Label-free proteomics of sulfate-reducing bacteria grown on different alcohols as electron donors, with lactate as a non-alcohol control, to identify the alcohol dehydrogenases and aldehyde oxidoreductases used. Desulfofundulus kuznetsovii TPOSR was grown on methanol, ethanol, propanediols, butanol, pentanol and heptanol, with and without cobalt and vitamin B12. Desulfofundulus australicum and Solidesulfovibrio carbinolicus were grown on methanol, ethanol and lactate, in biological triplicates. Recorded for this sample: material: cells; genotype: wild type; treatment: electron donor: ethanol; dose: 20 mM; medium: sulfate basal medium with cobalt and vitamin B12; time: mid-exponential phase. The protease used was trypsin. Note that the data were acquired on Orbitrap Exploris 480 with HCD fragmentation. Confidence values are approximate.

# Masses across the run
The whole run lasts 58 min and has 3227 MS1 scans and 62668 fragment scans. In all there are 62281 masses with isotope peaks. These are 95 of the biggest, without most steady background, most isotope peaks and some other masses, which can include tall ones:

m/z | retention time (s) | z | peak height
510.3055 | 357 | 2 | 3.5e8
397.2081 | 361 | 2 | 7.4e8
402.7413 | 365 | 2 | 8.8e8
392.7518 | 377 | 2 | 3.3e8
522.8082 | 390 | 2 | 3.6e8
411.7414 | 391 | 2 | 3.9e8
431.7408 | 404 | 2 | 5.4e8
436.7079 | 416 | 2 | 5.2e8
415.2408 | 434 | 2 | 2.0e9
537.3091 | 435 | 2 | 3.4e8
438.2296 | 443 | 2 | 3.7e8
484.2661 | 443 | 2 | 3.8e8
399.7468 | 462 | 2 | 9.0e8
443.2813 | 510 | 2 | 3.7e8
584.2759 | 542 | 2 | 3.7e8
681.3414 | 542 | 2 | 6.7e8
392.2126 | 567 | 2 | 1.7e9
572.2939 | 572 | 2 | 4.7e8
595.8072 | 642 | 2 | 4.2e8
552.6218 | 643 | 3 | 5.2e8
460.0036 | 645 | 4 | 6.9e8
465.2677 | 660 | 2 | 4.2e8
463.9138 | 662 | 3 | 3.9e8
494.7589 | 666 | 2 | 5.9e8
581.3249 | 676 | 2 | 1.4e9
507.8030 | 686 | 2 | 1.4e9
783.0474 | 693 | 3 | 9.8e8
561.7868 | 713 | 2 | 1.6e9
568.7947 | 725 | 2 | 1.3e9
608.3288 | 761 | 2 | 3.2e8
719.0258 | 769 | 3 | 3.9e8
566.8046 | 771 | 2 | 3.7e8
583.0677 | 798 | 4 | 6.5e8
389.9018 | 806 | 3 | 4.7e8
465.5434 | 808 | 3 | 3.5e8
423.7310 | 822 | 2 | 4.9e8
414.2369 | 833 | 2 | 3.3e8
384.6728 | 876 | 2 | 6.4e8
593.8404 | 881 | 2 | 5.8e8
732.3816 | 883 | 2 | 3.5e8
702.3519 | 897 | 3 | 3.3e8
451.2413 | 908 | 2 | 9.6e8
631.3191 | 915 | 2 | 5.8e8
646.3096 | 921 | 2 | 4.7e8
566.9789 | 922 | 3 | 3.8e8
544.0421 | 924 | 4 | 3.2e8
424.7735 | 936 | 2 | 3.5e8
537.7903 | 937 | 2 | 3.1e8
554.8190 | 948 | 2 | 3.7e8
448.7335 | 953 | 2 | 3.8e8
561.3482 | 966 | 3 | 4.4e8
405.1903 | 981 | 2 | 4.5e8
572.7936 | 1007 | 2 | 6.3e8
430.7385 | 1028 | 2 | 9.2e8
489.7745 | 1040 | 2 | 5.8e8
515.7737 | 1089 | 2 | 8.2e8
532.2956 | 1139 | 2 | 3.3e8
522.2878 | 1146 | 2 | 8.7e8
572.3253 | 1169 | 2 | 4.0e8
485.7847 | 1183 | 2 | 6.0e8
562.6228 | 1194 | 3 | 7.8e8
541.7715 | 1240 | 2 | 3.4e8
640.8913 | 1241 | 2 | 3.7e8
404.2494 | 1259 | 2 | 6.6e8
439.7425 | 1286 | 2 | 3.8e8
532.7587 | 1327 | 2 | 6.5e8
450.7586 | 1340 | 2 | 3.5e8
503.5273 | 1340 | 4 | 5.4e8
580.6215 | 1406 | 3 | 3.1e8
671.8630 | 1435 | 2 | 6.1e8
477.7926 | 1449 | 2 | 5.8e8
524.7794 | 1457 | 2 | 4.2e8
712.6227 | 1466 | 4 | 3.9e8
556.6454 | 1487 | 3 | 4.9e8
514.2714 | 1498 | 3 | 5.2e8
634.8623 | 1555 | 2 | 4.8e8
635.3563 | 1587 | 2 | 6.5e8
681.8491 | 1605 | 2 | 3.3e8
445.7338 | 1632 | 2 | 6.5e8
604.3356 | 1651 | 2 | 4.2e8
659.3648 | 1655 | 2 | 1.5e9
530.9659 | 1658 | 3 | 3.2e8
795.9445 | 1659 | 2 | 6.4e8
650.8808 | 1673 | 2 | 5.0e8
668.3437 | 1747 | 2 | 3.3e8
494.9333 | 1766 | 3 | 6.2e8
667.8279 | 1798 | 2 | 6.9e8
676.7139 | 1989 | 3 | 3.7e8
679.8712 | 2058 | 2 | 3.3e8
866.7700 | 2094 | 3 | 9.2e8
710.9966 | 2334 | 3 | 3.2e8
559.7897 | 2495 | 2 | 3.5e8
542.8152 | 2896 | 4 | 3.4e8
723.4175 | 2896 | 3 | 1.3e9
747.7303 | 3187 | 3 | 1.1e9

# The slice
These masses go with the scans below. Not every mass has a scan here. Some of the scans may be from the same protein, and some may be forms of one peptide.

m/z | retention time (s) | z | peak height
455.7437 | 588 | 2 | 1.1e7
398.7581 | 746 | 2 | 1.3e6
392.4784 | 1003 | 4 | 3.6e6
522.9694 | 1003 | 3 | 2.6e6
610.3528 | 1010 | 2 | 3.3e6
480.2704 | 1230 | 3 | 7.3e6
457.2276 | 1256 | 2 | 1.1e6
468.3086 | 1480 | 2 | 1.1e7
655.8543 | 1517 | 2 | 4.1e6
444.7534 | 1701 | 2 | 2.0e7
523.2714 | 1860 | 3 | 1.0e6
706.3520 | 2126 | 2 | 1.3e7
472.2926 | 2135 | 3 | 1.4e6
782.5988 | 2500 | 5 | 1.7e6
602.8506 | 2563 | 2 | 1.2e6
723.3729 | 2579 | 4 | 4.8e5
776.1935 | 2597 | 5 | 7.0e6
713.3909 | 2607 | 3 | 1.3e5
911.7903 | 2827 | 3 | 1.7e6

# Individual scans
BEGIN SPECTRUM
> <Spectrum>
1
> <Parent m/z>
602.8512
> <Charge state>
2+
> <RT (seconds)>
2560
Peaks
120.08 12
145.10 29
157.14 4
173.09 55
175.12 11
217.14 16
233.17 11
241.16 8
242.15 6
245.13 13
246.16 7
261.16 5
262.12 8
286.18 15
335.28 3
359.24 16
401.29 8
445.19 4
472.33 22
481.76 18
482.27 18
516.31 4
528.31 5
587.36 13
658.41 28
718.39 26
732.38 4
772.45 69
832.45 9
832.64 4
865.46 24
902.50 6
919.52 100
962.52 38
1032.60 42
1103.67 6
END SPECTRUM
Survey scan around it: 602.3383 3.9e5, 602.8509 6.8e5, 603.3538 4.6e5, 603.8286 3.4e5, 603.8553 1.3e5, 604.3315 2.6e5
Proposed peptides:
  TAIFNWLLAR, 99%
Identified fragments: y7 = 919.52, y6 = 772.45, b2 = 173.09, y8 = 1032.60, a2 = 145.10, y5 = 658.41, y4 = 472.33, y3 = 359.24, b3 = 286.18, F immonium = 120.08, y1 = 175.12, int IF-CO = 233.17, int FN = 262.12, y2 = 246.16, y7-NH3 = 902.50, int IF = 261.16
Probable second peptide in the scan: GALPFMADLLR (2+, m/z 602.34): b3 = 242.15, y3 = 401.29, y4 = 516.31, y5 = 587.36, y6 = 718.39, y7 = 865.46, y8 = 962.52

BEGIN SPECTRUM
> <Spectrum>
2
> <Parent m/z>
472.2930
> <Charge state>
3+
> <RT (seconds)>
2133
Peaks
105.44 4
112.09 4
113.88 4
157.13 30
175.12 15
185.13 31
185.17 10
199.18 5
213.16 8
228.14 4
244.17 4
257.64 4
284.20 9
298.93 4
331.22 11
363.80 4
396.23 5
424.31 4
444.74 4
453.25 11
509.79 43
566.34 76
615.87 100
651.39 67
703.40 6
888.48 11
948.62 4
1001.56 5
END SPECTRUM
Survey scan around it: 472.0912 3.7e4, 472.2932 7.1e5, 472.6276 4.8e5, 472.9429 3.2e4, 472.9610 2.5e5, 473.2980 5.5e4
Proposed peptides:
  LAVLLNAFLERR, 99%
Identified fragments: y10++ = 615.87, y9++ = 566.34, y11++ = 651.39, y8++ = 509.79, b2 = 185.13, a2 = 157.13, y1 = 175.12, y2 = 331.22, y7-NH3 = 888.48, y7++ = 453.25, int VL-CO = 185.17, b3 = 284.20, int VL = 213.16, y5-NH3 = 703.40, y6++ = 396.23, y8-NH3 = 1001.56, R-NH3 immonium = 112.09, y7-NH3++ = 444.74, int LN = 228.14

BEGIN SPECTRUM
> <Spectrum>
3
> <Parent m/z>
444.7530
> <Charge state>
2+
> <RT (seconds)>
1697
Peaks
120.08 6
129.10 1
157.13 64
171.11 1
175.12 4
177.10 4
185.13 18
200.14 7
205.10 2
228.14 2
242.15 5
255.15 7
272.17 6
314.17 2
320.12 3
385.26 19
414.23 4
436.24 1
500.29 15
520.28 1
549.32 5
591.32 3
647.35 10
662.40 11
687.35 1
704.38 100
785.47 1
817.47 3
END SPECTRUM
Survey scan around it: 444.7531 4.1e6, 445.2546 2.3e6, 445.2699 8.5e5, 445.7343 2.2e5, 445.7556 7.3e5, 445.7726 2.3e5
Proposed peptides:
  ALGFDLPR, 99%
Identified fragments: y6 = 704.38, a2 = 157.13, y3 = 385.26, b2 = 185.13, y4 = 500.29, y5 = 647.35, y2-NH3 = 255.15, y2 = 272.17, F immonium = 120.08, b3 = 242.15, y1 = 175.12, int GF-CO = 177.10, int GFD = 320.12, y7 = 817.47, int GF = 205.10, precursor-NH3++ = 436.24, int LG = 171.11, y6-NH3 = 687.35

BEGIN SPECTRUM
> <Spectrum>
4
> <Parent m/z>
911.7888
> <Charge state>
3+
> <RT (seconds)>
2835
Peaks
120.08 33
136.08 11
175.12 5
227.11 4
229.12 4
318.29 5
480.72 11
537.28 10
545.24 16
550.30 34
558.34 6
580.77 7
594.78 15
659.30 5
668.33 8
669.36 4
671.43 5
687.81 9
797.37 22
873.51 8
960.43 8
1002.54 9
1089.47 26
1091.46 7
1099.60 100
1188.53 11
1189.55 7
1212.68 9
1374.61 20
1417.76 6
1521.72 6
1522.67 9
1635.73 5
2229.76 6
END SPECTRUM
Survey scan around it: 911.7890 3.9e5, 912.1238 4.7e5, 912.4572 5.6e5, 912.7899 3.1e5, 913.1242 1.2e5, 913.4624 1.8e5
Proposed peptides:
  HGATAVMEYEVEGFLPEAMLNGLVR, 99%
Identified fragments: y10 = 1099.60, y10++ = 550.30, F immonium = 120.08, b10 = 1089.47, b8 = 797.37, b13 = 1374.61, b10++ = 545.24, b11++ = 594.78, b11 = 1188.53, Y immonium = 136.08, b9++ = 480.72, b6 = 537.28, y9 = 1002.54, y11 = 1212.68, b13++ = 687.81, b9 = 960.43, b7 = 668.33, y8 = 873.51, y5 = 558.34, y6 = 671.43, b12++ = 659.30, y1 = 175.12, int EV = 229.12, int PE = 227.11

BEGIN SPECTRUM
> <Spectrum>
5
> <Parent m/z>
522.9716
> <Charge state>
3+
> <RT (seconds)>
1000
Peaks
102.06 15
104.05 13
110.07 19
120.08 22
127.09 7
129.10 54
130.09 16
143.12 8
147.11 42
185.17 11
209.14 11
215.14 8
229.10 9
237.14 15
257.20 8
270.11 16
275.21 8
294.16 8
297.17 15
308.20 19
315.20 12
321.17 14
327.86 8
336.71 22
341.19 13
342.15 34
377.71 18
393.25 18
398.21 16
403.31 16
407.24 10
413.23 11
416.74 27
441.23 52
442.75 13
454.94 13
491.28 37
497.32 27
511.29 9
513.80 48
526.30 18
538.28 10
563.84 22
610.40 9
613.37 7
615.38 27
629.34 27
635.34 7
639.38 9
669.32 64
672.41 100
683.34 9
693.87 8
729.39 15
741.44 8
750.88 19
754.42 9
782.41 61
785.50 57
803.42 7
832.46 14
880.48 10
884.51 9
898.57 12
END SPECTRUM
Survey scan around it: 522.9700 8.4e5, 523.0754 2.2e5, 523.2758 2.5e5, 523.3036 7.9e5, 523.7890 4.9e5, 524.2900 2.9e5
Proposed peptides:
  FGHVPMILGPDKKK, 99%
Identified fragments: y6 = 672.41, b6 = 669.32, b7 = 782.41, y7 = 785.50, y1-H2O = 129.10, b4 = 441.23, y1 = 147.11, b3 = 342.15, y5 = 615.38, y6++ = 336.71, y10++ = 563.84, F immonium = 120.08, H immonium = 110.07, y5++ = 308.20, y7++ = 393.25, y1-NH3 = 130.09, int GPD = 270.11, y3 = 403.31, int GPDK = 398.21, int HV = 237.14, int PDK = 341.19, M immonium = 104.05, y12+++ = 454.94, y8 = 898.57, a4 = 413.23, int HV-CO = 209.14, b5 = 538.28, int PM = 229.10, int GHV = 294.16, y2 = 275.21, y2-H2O = 257.20, y11++ = 613.37

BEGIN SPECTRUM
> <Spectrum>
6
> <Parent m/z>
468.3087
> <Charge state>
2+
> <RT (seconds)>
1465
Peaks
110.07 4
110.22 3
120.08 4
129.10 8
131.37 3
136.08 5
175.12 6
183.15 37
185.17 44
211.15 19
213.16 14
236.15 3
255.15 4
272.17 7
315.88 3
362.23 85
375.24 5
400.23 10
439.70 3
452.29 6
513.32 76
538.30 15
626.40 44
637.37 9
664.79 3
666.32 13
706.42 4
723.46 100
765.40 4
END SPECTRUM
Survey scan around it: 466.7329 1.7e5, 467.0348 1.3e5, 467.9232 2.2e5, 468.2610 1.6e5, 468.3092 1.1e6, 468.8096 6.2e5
Proposed peptides:
  IVPLLQPR, 99%
Identified fragments: y6 = 723.46, y6++ = 362.23, y4 = 513.32, a2 = 185.17, y5 = 626.40, int PL-CO = 183.15, int PL = 211.15, b2 = 213.16, y3 = 400.23, y2 = 272.17, int PLLQ = 452.29, y1 = 175.12, y2-NH3 = 255.15

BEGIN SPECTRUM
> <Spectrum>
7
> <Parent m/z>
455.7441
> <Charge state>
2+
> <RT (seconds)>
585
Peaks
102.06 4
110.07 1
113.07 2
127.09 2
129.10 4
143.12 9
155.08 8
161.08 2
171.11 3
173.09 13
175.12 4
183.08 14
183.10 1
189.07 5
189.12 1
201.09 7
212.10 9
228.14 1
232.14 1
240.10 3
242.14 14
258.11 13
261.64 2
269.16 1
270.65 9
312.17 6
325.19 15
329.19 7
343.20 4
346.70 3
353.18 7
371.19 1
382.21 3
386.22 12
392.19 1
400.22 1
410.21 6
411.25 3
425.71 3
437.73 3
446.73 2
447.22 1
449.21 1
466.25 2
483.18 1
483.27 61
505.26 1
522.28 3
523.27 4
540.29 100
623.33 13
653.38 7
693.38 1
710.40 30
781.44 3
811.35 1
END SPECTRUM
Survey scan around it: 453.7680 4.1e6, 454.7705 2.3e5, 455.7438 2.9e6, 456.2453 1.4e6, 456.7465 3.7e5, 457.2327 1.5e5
Proposed peptides:
  EAGLGPGPGR, 99%
Identified fragments: y6 = 540.29, y5 = 483.27, y8 = 710.40, int GLGP = 325.19, b2-H2O = 183.08, y5++ = 242.14, b3 = 258.11, a2 = 173.09, y4 = 386.22, y6++ = 270.65, int GPG = 212.10, int GL-CO = 143.12, int GP = 155.08, y3 = 329.19, b2 = 201.09, b4-H2O = 353.18, y7 = 653.38, y3-NH3 = 312.17, b5-H2O = 410.21, a4 = 343.20, a1 = 102.06, y6-NH3 = 523.27, y1 = 175.12, b3-H2O = 240.10, y9 = 781.44, int GL = 171.11, int GP-CO = 127.09, y5-NH3 = 466.25, int GLG = 228.14, b4 = 371.19, y2 = 232.14, y8-NH3 = 693.38

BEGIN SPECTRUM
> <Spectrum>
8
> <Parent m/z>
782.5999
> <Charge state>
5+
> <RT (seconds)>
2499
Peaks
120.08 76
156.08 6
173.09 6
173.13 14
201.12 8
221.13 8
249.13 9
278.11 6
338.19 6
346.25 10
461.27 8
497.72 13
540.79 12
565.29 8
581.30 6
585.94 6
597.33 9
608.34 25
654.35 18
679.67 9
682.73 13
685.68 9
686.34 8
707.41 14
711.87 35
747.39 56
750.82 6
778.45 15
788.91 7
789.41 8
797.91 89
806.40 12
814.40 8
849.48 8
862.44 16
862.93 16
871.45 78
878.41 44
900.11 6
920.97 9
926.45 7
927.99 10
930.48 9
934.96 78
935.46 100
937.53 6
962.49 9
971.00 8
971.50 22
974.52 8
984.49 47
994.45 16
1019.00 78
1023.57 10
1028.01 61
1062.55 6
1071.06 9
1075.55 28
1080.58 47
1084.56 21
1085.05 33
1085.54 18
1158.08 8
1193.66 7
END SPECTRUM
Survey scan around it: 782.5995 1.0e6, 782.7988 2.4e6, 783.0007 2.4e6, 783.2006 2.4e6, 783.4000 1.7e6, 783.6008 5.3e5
Proposed peptides:
  LGWAHGDQEIFSREELVSLFTADNLGSSAAVFDKAK, 99%
Identified fragments: b16++ 13C = 935.46, y16++ = 797.91, b16++ = 934.96, y17++ = 871.45, b18-H2O++ = 1019.00, F immonium = 120.08, b18++ = 1028.01, y15++ = 747.39, b17++ = 984.49, y11 = 1080.58, b15++ = 878.41, y14++ = 711.87, b19++ 13C = 1085.05, b19-H2O++ = 1075.55, y5 = 608.34, y19++ = 971.50, b19++ = 1084.56, y13++ = 654.35, y17-H2O++ = 862.44, y17-NH3++ = 862.93, b9 = 994.45, y7 = 778.45, y6 = 707.41, b9++ = 497.72, y11++ = 540.79, y10 = 1023.57, y3 = 346.25, y18++ = 927.99, int FT = 249.13, y12++ = 597.33, b18+++ = 685.68, y19-H2O++ = 962.49, y16-NH3++ = 789.41, y8 = 849.48, y2-NH3 = 201.12, y4 = 461.27, int FT-CO = 221.13, b5 = 565.29, b20++ = 1158.08, y16-H2O++ = 788.91, y12 = 1193.66, b16-NH3++ = 926.45, b15+++ = 585.94, int TA = 173.09, y11-H2O = 1062.55, y17+++ = 581.30

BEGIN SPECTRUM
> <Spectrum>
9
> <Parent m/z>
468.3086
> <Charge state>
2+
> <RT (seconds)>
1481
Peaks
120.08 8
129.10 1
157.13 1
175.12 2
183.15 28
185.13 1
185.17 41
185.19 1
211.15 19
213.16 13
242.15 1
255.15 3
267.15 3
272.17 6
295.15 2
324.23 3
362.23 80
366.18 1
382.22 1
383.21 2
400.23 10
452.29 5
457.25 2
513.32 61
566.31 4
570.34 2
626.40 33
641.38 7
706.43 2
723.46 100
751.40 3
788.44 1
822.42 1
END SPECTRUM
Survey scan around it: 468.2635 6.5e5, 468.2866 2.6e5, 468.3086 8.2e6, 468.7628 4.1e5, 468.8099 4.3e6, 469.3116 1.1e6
The same precursor as scan 6 and at about the same time. The peaks in common include scan 6's b2, y1, y2, y3, y4, y5, y6 and y6++.
Proposed peptides:
  IVPLLQPR, 99%
Identified fragments: y6 = 723.46, y6++ = 362.23, y4 = 513.32, a2 = 185.17, y5 = 626.40, int PL-CO = 183.15, int PL = 211.15, b2 = 213.16, y3 = 400.23, y2 = 272.17, int PLLQ = 452.29, int PLL = 324.23, y2-NH3 = 255.15, y6-NH3 = 706.43, y1 = 175.12, y3-NH3 = 383.21, int LQ = 242.15, y3-H2O = 382.22

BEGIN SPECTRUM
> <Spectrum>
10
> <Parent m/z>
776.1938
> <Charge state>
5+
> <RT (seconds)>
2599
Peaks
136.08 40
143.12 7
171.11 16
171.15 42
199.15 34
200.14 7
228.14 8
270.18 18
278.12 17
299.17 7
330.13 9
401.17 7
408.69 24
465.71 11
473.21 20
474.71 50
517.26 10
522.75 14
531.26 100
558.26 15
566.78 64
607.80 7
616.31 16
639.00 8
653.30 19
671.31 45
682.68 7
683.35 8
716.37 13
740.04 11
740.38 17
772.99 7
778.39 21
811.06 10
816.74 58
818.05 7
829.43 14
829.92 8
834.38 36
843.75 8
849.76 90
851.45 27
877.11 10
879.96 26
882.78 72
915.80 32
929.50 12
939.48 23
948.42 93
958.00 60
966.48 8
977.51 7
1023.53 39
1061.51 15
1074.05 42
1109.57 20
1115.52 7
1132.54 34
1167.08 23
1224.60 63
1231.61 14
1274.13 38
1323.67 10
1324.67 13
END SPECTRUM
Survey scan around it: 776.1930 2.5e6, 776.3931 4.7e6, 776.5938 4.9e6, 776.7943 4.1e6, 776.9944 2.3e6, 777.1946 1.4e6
Proposed peptides:
  RGDGSPTYNLAVVVDDATMGVTHIIRGDDHLNNTPR, 99%
Identified fragments: b10++ = 531.26, b9 = 948.42, y23+++ = 849.76, y24+++ = 882.78, b11++ = 566.78, y22++ = 1224.60, y17++ = 958.00, y22+++ = 816.74, b9++ = 474.71, b7 = 671.31, int VV-CO = 171.15, y19++ = 1074.05, Y immonium = 136.08, y18++ = 1023.53, y23++ = 1274.13, b8 = 834.38, int VV = 199.15, b11 = 1132.54, y25+++ = 915.80, y7 = 851.45, y15++ = 879.96, b8-H2O++ = 408.69, y26+++ = 939.48, y21++ = 1167.08, y21+++ = 778.39, b5 = 473.21, y20++ = 1109.57, b7-H2O = 653.30, int AVV = 270.18, y20+++ 13C = 740.38, int YN = 278.12, b12++ = 616.31, int AV = 171.11, b10 = 1061.51, b11-NH3++ = 558.26, b12 = 1231.61, y14++ = 829.43, b10-NH3++ = 522.75, y19+++ = 716.37, y16++ = 929.50, y20+++ = 740.04, b9-H2O++ = 465.71, y24++ = 1323.67, int VDD = 330.13, y17+++ = 639.00, y8 = 966.48, int NL = 228.14, int AV-CO = 143.12, int NLA = 299.17, y18+++ = 682.68, b11-NH3 = 1115.52, int VDDA = 401.17, b12-NH3++ = 607.80

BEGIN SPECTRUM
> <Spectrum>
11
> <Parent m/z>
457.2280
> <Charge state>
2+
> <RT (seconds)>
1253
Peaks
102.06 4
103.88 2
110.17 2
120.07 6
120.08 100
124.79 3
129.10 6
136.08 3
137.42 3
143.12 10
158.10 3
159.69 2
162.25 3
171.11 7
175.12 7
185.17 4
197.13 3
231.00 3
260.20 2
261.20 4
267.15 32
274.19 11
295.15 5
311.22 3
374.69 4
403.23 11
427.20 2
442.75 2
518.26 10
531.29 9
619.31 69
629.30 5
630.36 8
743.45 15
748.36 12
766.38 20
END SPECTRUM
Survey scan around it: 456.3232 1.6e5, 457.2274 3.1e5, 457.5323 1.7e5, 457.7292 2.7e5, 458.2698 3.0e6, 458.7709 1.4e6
Proposed peptides:
  FFTDEVR, 99%
Identified fragments: F immonium = 120.08, y5 = 619.31, a2 = 267.15, y6 = 766.38, y6-H2O = 748.36, y2 = 274.19, y3 = 403.23, y4 = 518.26, y1 = 175.12, b2 = 295.15, E immonium = 102.06, y6-H2O++ = 374.69, y1-NH3 = 158.10

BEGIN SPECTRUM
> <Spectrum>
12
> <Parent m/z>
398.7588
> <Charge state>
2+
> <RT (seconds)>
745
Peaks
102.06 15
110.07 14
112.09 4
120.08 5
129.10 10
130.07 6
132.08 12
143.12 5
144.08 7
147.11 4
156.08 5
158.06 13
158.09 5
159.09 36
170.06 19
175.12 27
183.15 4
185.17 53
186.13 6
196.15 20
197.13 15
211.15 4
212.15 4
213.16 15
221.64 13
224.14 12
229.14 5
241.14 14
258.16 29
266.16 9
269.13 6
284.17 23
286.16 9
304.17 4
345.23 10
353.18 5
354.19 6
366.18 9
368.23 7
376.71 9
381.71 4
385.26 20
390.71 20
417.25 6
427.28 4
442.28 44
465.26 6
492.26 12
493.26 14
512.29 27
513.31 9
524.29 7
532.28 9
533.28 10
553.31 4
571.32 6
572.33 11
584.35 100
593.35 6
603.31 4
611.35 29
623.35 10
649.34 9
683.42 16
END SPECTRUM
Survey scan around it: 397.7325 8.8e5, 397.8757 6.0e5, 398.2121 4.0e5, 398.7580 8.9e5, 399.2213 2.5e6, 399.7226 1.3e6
Proposed peptides:
  LVAQPLR, 85%
  something unlisted, 15%
Identified fragments: y5 = 584.35, a2 = 185.17, y1 = 175.12, y5-NH3++ = 284.17, y3 = 385.26, y6 = 683.42, b2 = 213.16, y4 = 513.31, y3-NH3 = 368.23, y1-NH3 = 158.09, R-NH3 immonium = 112.09
Probable second peptide in the scan: FRTSPADIER (3+, m/z 397.88): y2 = 304.17, y3 = 417.25, b4 = 492.26, y4 = 532.28, y5 = 603.31

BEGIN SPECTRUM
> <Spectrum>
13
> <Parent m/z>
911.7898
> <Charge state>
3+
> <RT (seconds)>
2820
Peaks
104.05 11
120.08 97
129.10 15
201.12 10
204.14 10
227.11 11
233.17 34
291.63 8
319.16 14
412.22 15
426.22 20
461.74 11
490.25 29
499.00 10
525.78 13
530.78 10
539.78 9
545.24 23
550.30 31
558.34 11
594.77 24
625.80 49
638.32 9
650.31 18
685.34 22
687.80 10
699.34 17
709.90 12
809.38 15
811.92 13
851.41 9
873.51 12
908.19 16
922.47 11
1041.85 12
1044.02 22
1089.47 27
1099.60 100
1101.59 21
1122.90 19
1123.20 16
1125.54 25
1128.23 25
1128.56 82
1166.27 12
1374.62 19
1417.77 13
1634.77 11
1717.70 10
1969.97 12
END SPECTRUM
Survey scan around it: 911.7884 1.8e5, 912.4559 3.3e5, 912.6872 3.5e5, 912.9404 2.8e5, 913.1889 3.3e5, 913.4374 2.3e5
The same precursor as scan 4 and at about the same time. The peaks in common include scan 4's b10++, b11++, b13, b13++, y5, y8, y10 and y10++.
Proposed peptides:
  HGATAVMEYEVEGFLPEAMLNGLVR, 90%
Identified fragments: y10 = 1099.60, F immonium = 120.08, y10++ = 550.30, b10 = 1089.47, b11++ = 594.77, b10++ = 545.24, b13 = 1374.62, b7-H2O = 650.31, y8 = 873.51, b15 = 1634.77, M immonium = 104.05, y5 = 558.34, b13++ = 687.80

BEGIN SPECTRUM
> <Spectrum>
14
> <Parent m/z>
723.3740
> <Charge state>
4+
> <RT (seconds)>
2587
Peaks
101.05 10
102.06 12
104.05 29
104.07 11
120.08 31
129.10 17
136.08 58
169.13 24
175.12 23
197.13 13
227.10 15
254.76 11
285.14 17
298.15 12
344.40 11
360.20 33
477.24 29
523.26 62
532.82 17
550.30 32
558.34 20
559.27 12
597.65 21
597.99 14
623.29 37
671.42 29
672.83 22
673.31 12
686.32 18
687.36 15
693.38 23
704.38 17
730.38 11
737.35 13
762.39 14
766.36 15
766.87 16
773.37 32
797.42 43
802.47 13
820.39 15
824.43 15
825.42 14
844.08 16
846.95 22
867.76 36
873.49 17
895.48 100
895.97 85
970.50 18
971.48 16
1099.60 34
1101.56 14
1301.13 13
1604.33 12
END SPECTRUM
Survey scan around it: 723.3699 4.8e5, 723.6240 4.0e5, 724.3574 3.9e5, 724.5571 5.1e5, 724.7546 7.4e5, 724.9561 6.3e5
Proposed peptides:
  RHGATAVMEYEVEGFLPEAMLNGLVR selected as M+1, 90%
Identified fragments: Y immonium = 136.08, b11++ = 623.29, y10 = 1099.60, y10++ = 550.30, F immonium = 120.08, y6 = 671.42, M immonium = 104.05, b9++ = 477.24, y1 = 175.12, b7 = 693.38, b12++ = 672.83, y5 = 558.34, y8 = 873.49, b8 = 824.43, y7 = 802.47, b13++ = 737.35, E immonium = 102.06

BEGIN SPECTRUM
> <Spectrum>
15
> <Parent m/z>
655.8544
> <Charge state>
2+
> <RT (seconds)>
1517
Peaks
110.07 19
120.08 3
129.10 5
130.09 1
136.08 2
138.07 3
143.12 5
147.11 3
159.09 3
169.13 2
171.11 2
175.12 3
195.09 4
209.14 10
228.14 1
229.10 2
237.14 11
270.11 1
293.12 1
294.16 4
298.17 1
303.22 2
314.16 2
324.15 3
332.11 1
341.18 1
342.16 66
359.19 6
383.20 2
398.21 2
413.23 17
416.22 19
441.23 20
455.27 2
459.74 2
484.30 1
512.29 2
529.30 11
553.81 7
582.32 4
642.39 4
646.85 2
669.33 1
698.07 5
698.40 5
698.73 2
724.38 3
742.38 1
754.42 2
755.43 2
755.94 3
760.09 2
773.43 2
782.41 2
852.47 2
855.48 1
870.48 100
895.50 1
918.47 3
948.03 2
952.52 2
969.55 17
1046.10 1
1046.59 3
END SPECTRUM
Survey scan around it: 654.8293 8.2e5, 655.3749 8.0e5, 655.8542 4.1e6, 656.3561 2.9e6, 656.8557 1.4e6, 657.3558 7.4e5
Compared with scan 5, the neutral mass is about 256.20 Da lighter. Recurring here: scan 5's b3, b4, b7 and y1. Moved by the same mass: scan 5's y5 to 359.19 (y3 here), y6 to 416.22 (y4 here), y7 to 529.30 (y5 here).
Proposed peptides:
  FGHVPMILGPDK, 99%
Identified fragments: y8 = 870.48, b3 = 342.16, b4 = 441.23, y4 = 416.22, H immonium = 110.07, y9 = 969.55, a4 = 413.23, y5 = 529.30, int HV = 237.14, int HV-CO = 209.14, y10++ = 553.81, y3 = 359.19, y1-H2O = 129.10, int LG-CO = 143.12, y6 = 642.39, int GHV = 294.16, int GH = 195.09, y11++ = 582.32, b3-H2O = 324.15, F immonium = 120.08, y1 = 147.11, int PMILG = 512.29, b7 = 782.41, int PM = 229.10, y7 = 773.43, a7 = 754.42, y8-H2O = 852.47, b9 = 952.52, a3 = 314.16, precursor-H2O++ = 646.85, int LGPD = 383.20, y4-H2O = 398.21, int PMIL = 455.27, int LG = 171.11, b8 = 895.50, y3-H2O = 341.18, y1-NH3 = 130.09, int GPD = 270.11

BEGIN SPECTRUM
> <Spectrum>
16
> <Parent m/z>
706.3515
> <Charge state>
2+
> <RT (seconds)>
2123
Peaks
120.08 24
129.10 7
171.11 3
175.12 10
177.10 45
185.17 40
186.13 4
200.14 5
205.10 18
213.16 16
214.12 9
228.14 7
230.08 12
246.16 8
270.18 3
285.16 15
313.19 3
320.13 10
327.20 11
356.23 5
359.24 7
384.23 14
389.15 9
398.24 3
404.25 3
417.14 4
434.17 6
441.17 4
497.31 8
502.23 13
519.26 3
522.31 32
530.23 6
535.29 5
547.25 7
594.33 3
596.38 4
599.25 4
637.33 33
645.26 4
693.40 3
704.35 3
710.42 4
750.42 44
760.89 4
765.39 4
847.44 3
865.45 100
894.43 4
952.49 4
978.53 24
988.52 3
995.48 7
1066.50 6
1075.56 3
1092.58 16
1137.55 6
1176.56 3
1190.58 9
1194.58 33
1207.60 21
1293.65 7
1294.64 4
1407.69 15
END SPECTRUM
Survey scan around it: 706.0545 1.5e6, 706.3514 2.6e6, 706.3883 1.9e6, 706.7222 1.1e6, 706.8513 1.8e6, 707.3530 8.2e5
Proposed peptides:
  GFDNLDLDYLAR, 99%
Identified fragments: y7 = 865.45, a2 = 177.10, y6 = 750.42, y5 = 637.33, y4 = 522.31, F immonium = 120.08, y8 = 978.53, y10 = 1207.60, b2 = 205.10, y9 = 1092.58, int DN = 230.08, y1 = 175.12, b3 = 320.13, y10-NH3 = 1190.58, y2 = 246.16, int NL = 228.14, b5 = 547.25, y3 = 359.24, b5-NH3 = 530.23, b4 = 434.17, int NL-CO = 200.14, b4-NH3 = 417.14, b6-NH3 = 645.26, a5 = 519.26, y7-H2O = 847.44, y9-NH3 = 1075.56
Probable second peptide in the scan: IVGGVAVINVGAATETEMKEK (3+, m/z 706.05): b2 = 213.16, b3 = 270.18, b4 = 327.20, y3 = 404.25, b6 = 497.31, y4 = 535.29, b7 = 596.38, y6 = 765.39, y7 = 894.43, y8 = 995.48, y10 = 1137.55, y11 = 1194.58, y13 = 1407.69

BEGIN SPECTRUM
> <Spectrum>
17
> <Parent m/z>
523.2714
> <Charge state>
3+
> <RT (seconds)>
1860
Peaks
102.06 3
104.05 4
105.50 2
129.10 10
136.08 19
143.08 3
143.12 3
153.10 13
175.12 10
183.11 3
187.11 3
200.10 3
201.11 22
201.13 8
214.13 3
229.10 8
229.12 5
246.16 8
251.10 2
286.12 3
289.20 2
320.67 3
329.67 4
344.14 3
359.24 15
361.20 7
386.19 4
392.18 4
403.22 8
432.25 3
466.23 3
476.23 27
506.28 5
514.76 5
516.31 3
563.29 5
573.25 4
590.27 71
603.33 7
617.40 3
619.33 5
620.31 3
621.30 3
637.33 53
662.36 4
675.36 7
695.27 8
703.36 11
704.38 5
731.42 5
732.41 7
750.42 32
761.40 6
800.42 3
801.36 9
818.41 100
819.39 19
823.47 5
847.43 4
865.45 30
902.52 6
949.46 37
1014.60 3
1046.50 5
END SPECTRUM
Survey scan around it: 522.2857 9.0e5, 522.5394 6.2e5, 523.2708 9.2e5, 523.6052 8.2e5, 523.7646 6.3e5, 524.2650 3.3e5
Relative to scan 16, the neutral mass is about 156.10 Da heavier. The peaks in common include that scan's y1, y2, y3, y5, y6 and y7. Shifted by that mass: scan 16's b2 to 361.20 (b3 here), b3 to 476.23 (b4 here), b4 to 590.27 (b5 here), b5 to 703.36 (b6 here).
Proposed peptides:
  RGFDNLDLDYLAR, 99%
Identified fragments: b5 = 590.27, y5 = 637.33, y6 = 750.42, y7 = 865.45, b4 = 476.23, Y immonium = 136.08, y3 = 359.24, b6 = 703.36, y1 = 175.12, b7-NH3 = 801.36, y2 = 246.16, y6-H2O = 732.41, b3 = 361.20, a6 = 675.36, y5-H2O = 619.33, b9 = 1046.50, int LDY = 392.18, y7-H2O = 847.43, y5-NH3 = 620.31, b2 = 214.13

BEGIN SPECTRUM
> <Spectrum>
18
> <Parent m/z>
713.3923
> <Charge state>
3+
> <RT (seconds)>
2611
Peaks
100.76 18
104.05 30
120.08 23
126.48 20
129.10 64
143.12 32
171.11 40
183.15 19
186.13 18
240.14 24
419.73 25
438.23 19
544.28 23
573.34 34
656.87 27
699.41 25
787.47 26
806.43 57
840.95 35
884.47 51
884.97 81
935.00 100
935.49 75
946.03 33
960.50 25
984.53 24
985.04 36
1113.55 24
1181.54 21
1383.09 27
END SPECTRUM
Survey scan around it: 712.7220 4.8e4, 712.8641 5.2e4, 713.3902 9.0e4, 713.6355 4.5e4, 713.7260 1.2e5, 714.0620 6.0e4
Proposed peptides:
  VAVTGVTASPGLFETIEVLGR, carrying a sodium ion in place of a proton (+21.982 Da) at an undetermined site, 40%
  something unlisted, 60%
Identified fragments: y18++ = 935.00, y17++ 13C = 884.97, y15++ = 806.43, y17++ = 884.47, b2 = 171.11, y5 = 573.34, a2 = 143.12, y7 = 787.47, b8 = 699.41, y19++ = 984.53, F immonium = 120.08

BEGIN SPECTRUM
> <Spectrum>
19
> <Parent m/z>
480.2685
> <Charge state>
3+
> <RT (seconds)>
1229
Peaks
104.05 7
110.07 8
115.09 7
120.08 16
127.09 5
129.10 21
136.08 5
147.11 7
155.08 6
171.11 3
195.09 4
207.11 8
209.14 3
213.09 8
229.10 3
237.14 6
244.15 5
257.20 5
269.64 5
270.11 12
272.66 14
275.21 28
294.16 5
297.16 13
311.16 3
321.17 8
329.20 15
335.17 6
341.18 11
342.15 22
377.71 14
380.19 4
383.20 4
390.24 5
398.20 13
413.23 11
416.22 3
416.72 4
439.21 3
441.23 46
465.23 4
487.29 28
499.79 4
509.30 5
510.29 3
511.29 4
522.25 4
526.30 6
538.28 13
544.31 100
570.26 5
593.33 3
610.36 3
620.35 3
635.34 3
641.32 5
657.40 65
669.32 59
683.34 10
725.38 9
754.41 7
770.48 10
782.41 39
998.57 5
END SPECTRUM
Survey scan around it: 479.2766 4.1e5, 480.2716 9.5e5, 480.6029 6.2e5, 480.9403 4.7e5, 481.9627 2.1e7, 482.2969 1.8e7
Relative to scan 15, this peptide measures about 128.09 Da heavier. The peaks in common include that scan's b3, b4, b7 and y1. Shifted by that mass: that scan's y3 to 487.29 (y4 here), y4 to 544.31 (y5 here), y5 to 657.40 (y6 here), y6 to 770.48 (y7 here), y8 to 998.57 (y9 here).
Proposed peptides:
  FGHVPMILGPDKK, 99%
Identified fragments: y5 = 544.31, y6 = 657.40, b6 = 669.32, b4 = 441.23, b7 = 782.41, y2 = 275.21, y4 = 487.29, b3 = 342.15, y1-H2O = 129.10, F immonium = 120.08, y6++ = 329.20, y5++ = 272.66, b5 = 538.28, int GPDK = 398.20, int GPD = 270.11, a4 = 413.23, int PDK = 341.18, y7 = 770.48, H immonium = 110.07, int PD = 213.09, a7 = 754.41, y1 = 147.11, M immonium = 104.05, int HV = 237.14, b6++ = 335.17, int GP = 155.08, y5-H2O = 526.30, b5++ = 269.64, int GHV = 294.16, int GP-CO = 127.09, y3 = 390.24, a6 = 641.32, y9 = 998.57, y2-H2O = 257.20, int LGPD = 383.20, int HVPM = 465.23, int GH = 195.09, y9++ = 499.79, int PM = 229.10, int LG = 171.11, int HV-CO = 209.14

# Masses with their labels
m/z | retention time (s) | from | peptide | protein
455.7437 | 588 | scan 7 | EAGLGPGPGR | gltX
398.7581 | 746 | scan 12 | LVAQPLR | gltX
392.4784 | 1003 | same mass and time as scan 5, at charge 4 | FGHVPMILGPDKKK | gltX
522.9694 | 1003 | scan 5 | FGHVPMILGPDKKK | gltX
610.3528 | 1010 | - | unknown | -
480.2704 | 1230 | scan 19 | FGHVPMILGPDKK | gltX
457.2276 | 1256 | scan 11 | FFTDEVR | gltX
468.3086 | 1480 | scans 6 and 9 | IVPLLQPR | gltX
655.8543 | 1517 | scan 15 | FGHVPMILGPDK | gltX
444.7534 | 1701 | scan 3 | ALGFDLPR | gltX
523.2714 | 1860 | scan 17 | RGFDNLDLDYLAR | gltX
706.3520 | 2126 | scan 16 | GFDNLDLDYLAR | gltX
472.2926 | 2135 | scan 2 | LAVLLNAFLERR | gltX
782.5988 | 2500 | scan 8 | LGWAHGDQEIFSREELVSLFTADNLGSSAAVFDKAK | gltX
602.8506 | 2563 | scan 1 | TAIFNWLLAR | gltX
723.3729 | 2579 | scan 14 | RHGATAVMEYEVEGFLPEAMLNGLVR selected as M+1 | gltX
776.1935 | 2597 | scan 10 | RGDGSPTYNLAVVVDDATMGVTHIIRGDDHLNNTPR | gltX
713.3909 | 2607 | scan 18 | VAVTGVTASPGLFETIEVLGR and a sodium ion in place of a proton (+21.982 Da), position not fixed by the fragments (only a guess) | gltX, if the peptide is right
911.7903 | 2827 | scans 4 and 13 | HGATAVMEYEVEGFLPEAMLNGLVR | gltX

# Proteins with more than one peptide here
- Scans 1, 2, 3, 4, 5, 6, 7, 8, 9, 10, 11, 12, 13, 14, 15, 16, 17 and 19: 16 peptides of Glutamate--tRNA ligase (gltX, A0A4P6HHH1, Solidesulfovibrio carbinolicus). These scans cover residues 23-32, 128-137, 173-208, 215-236, 240-301, 318-349, 380-386 and 424-430 of its 464 residues. Scan 18 may belong here too.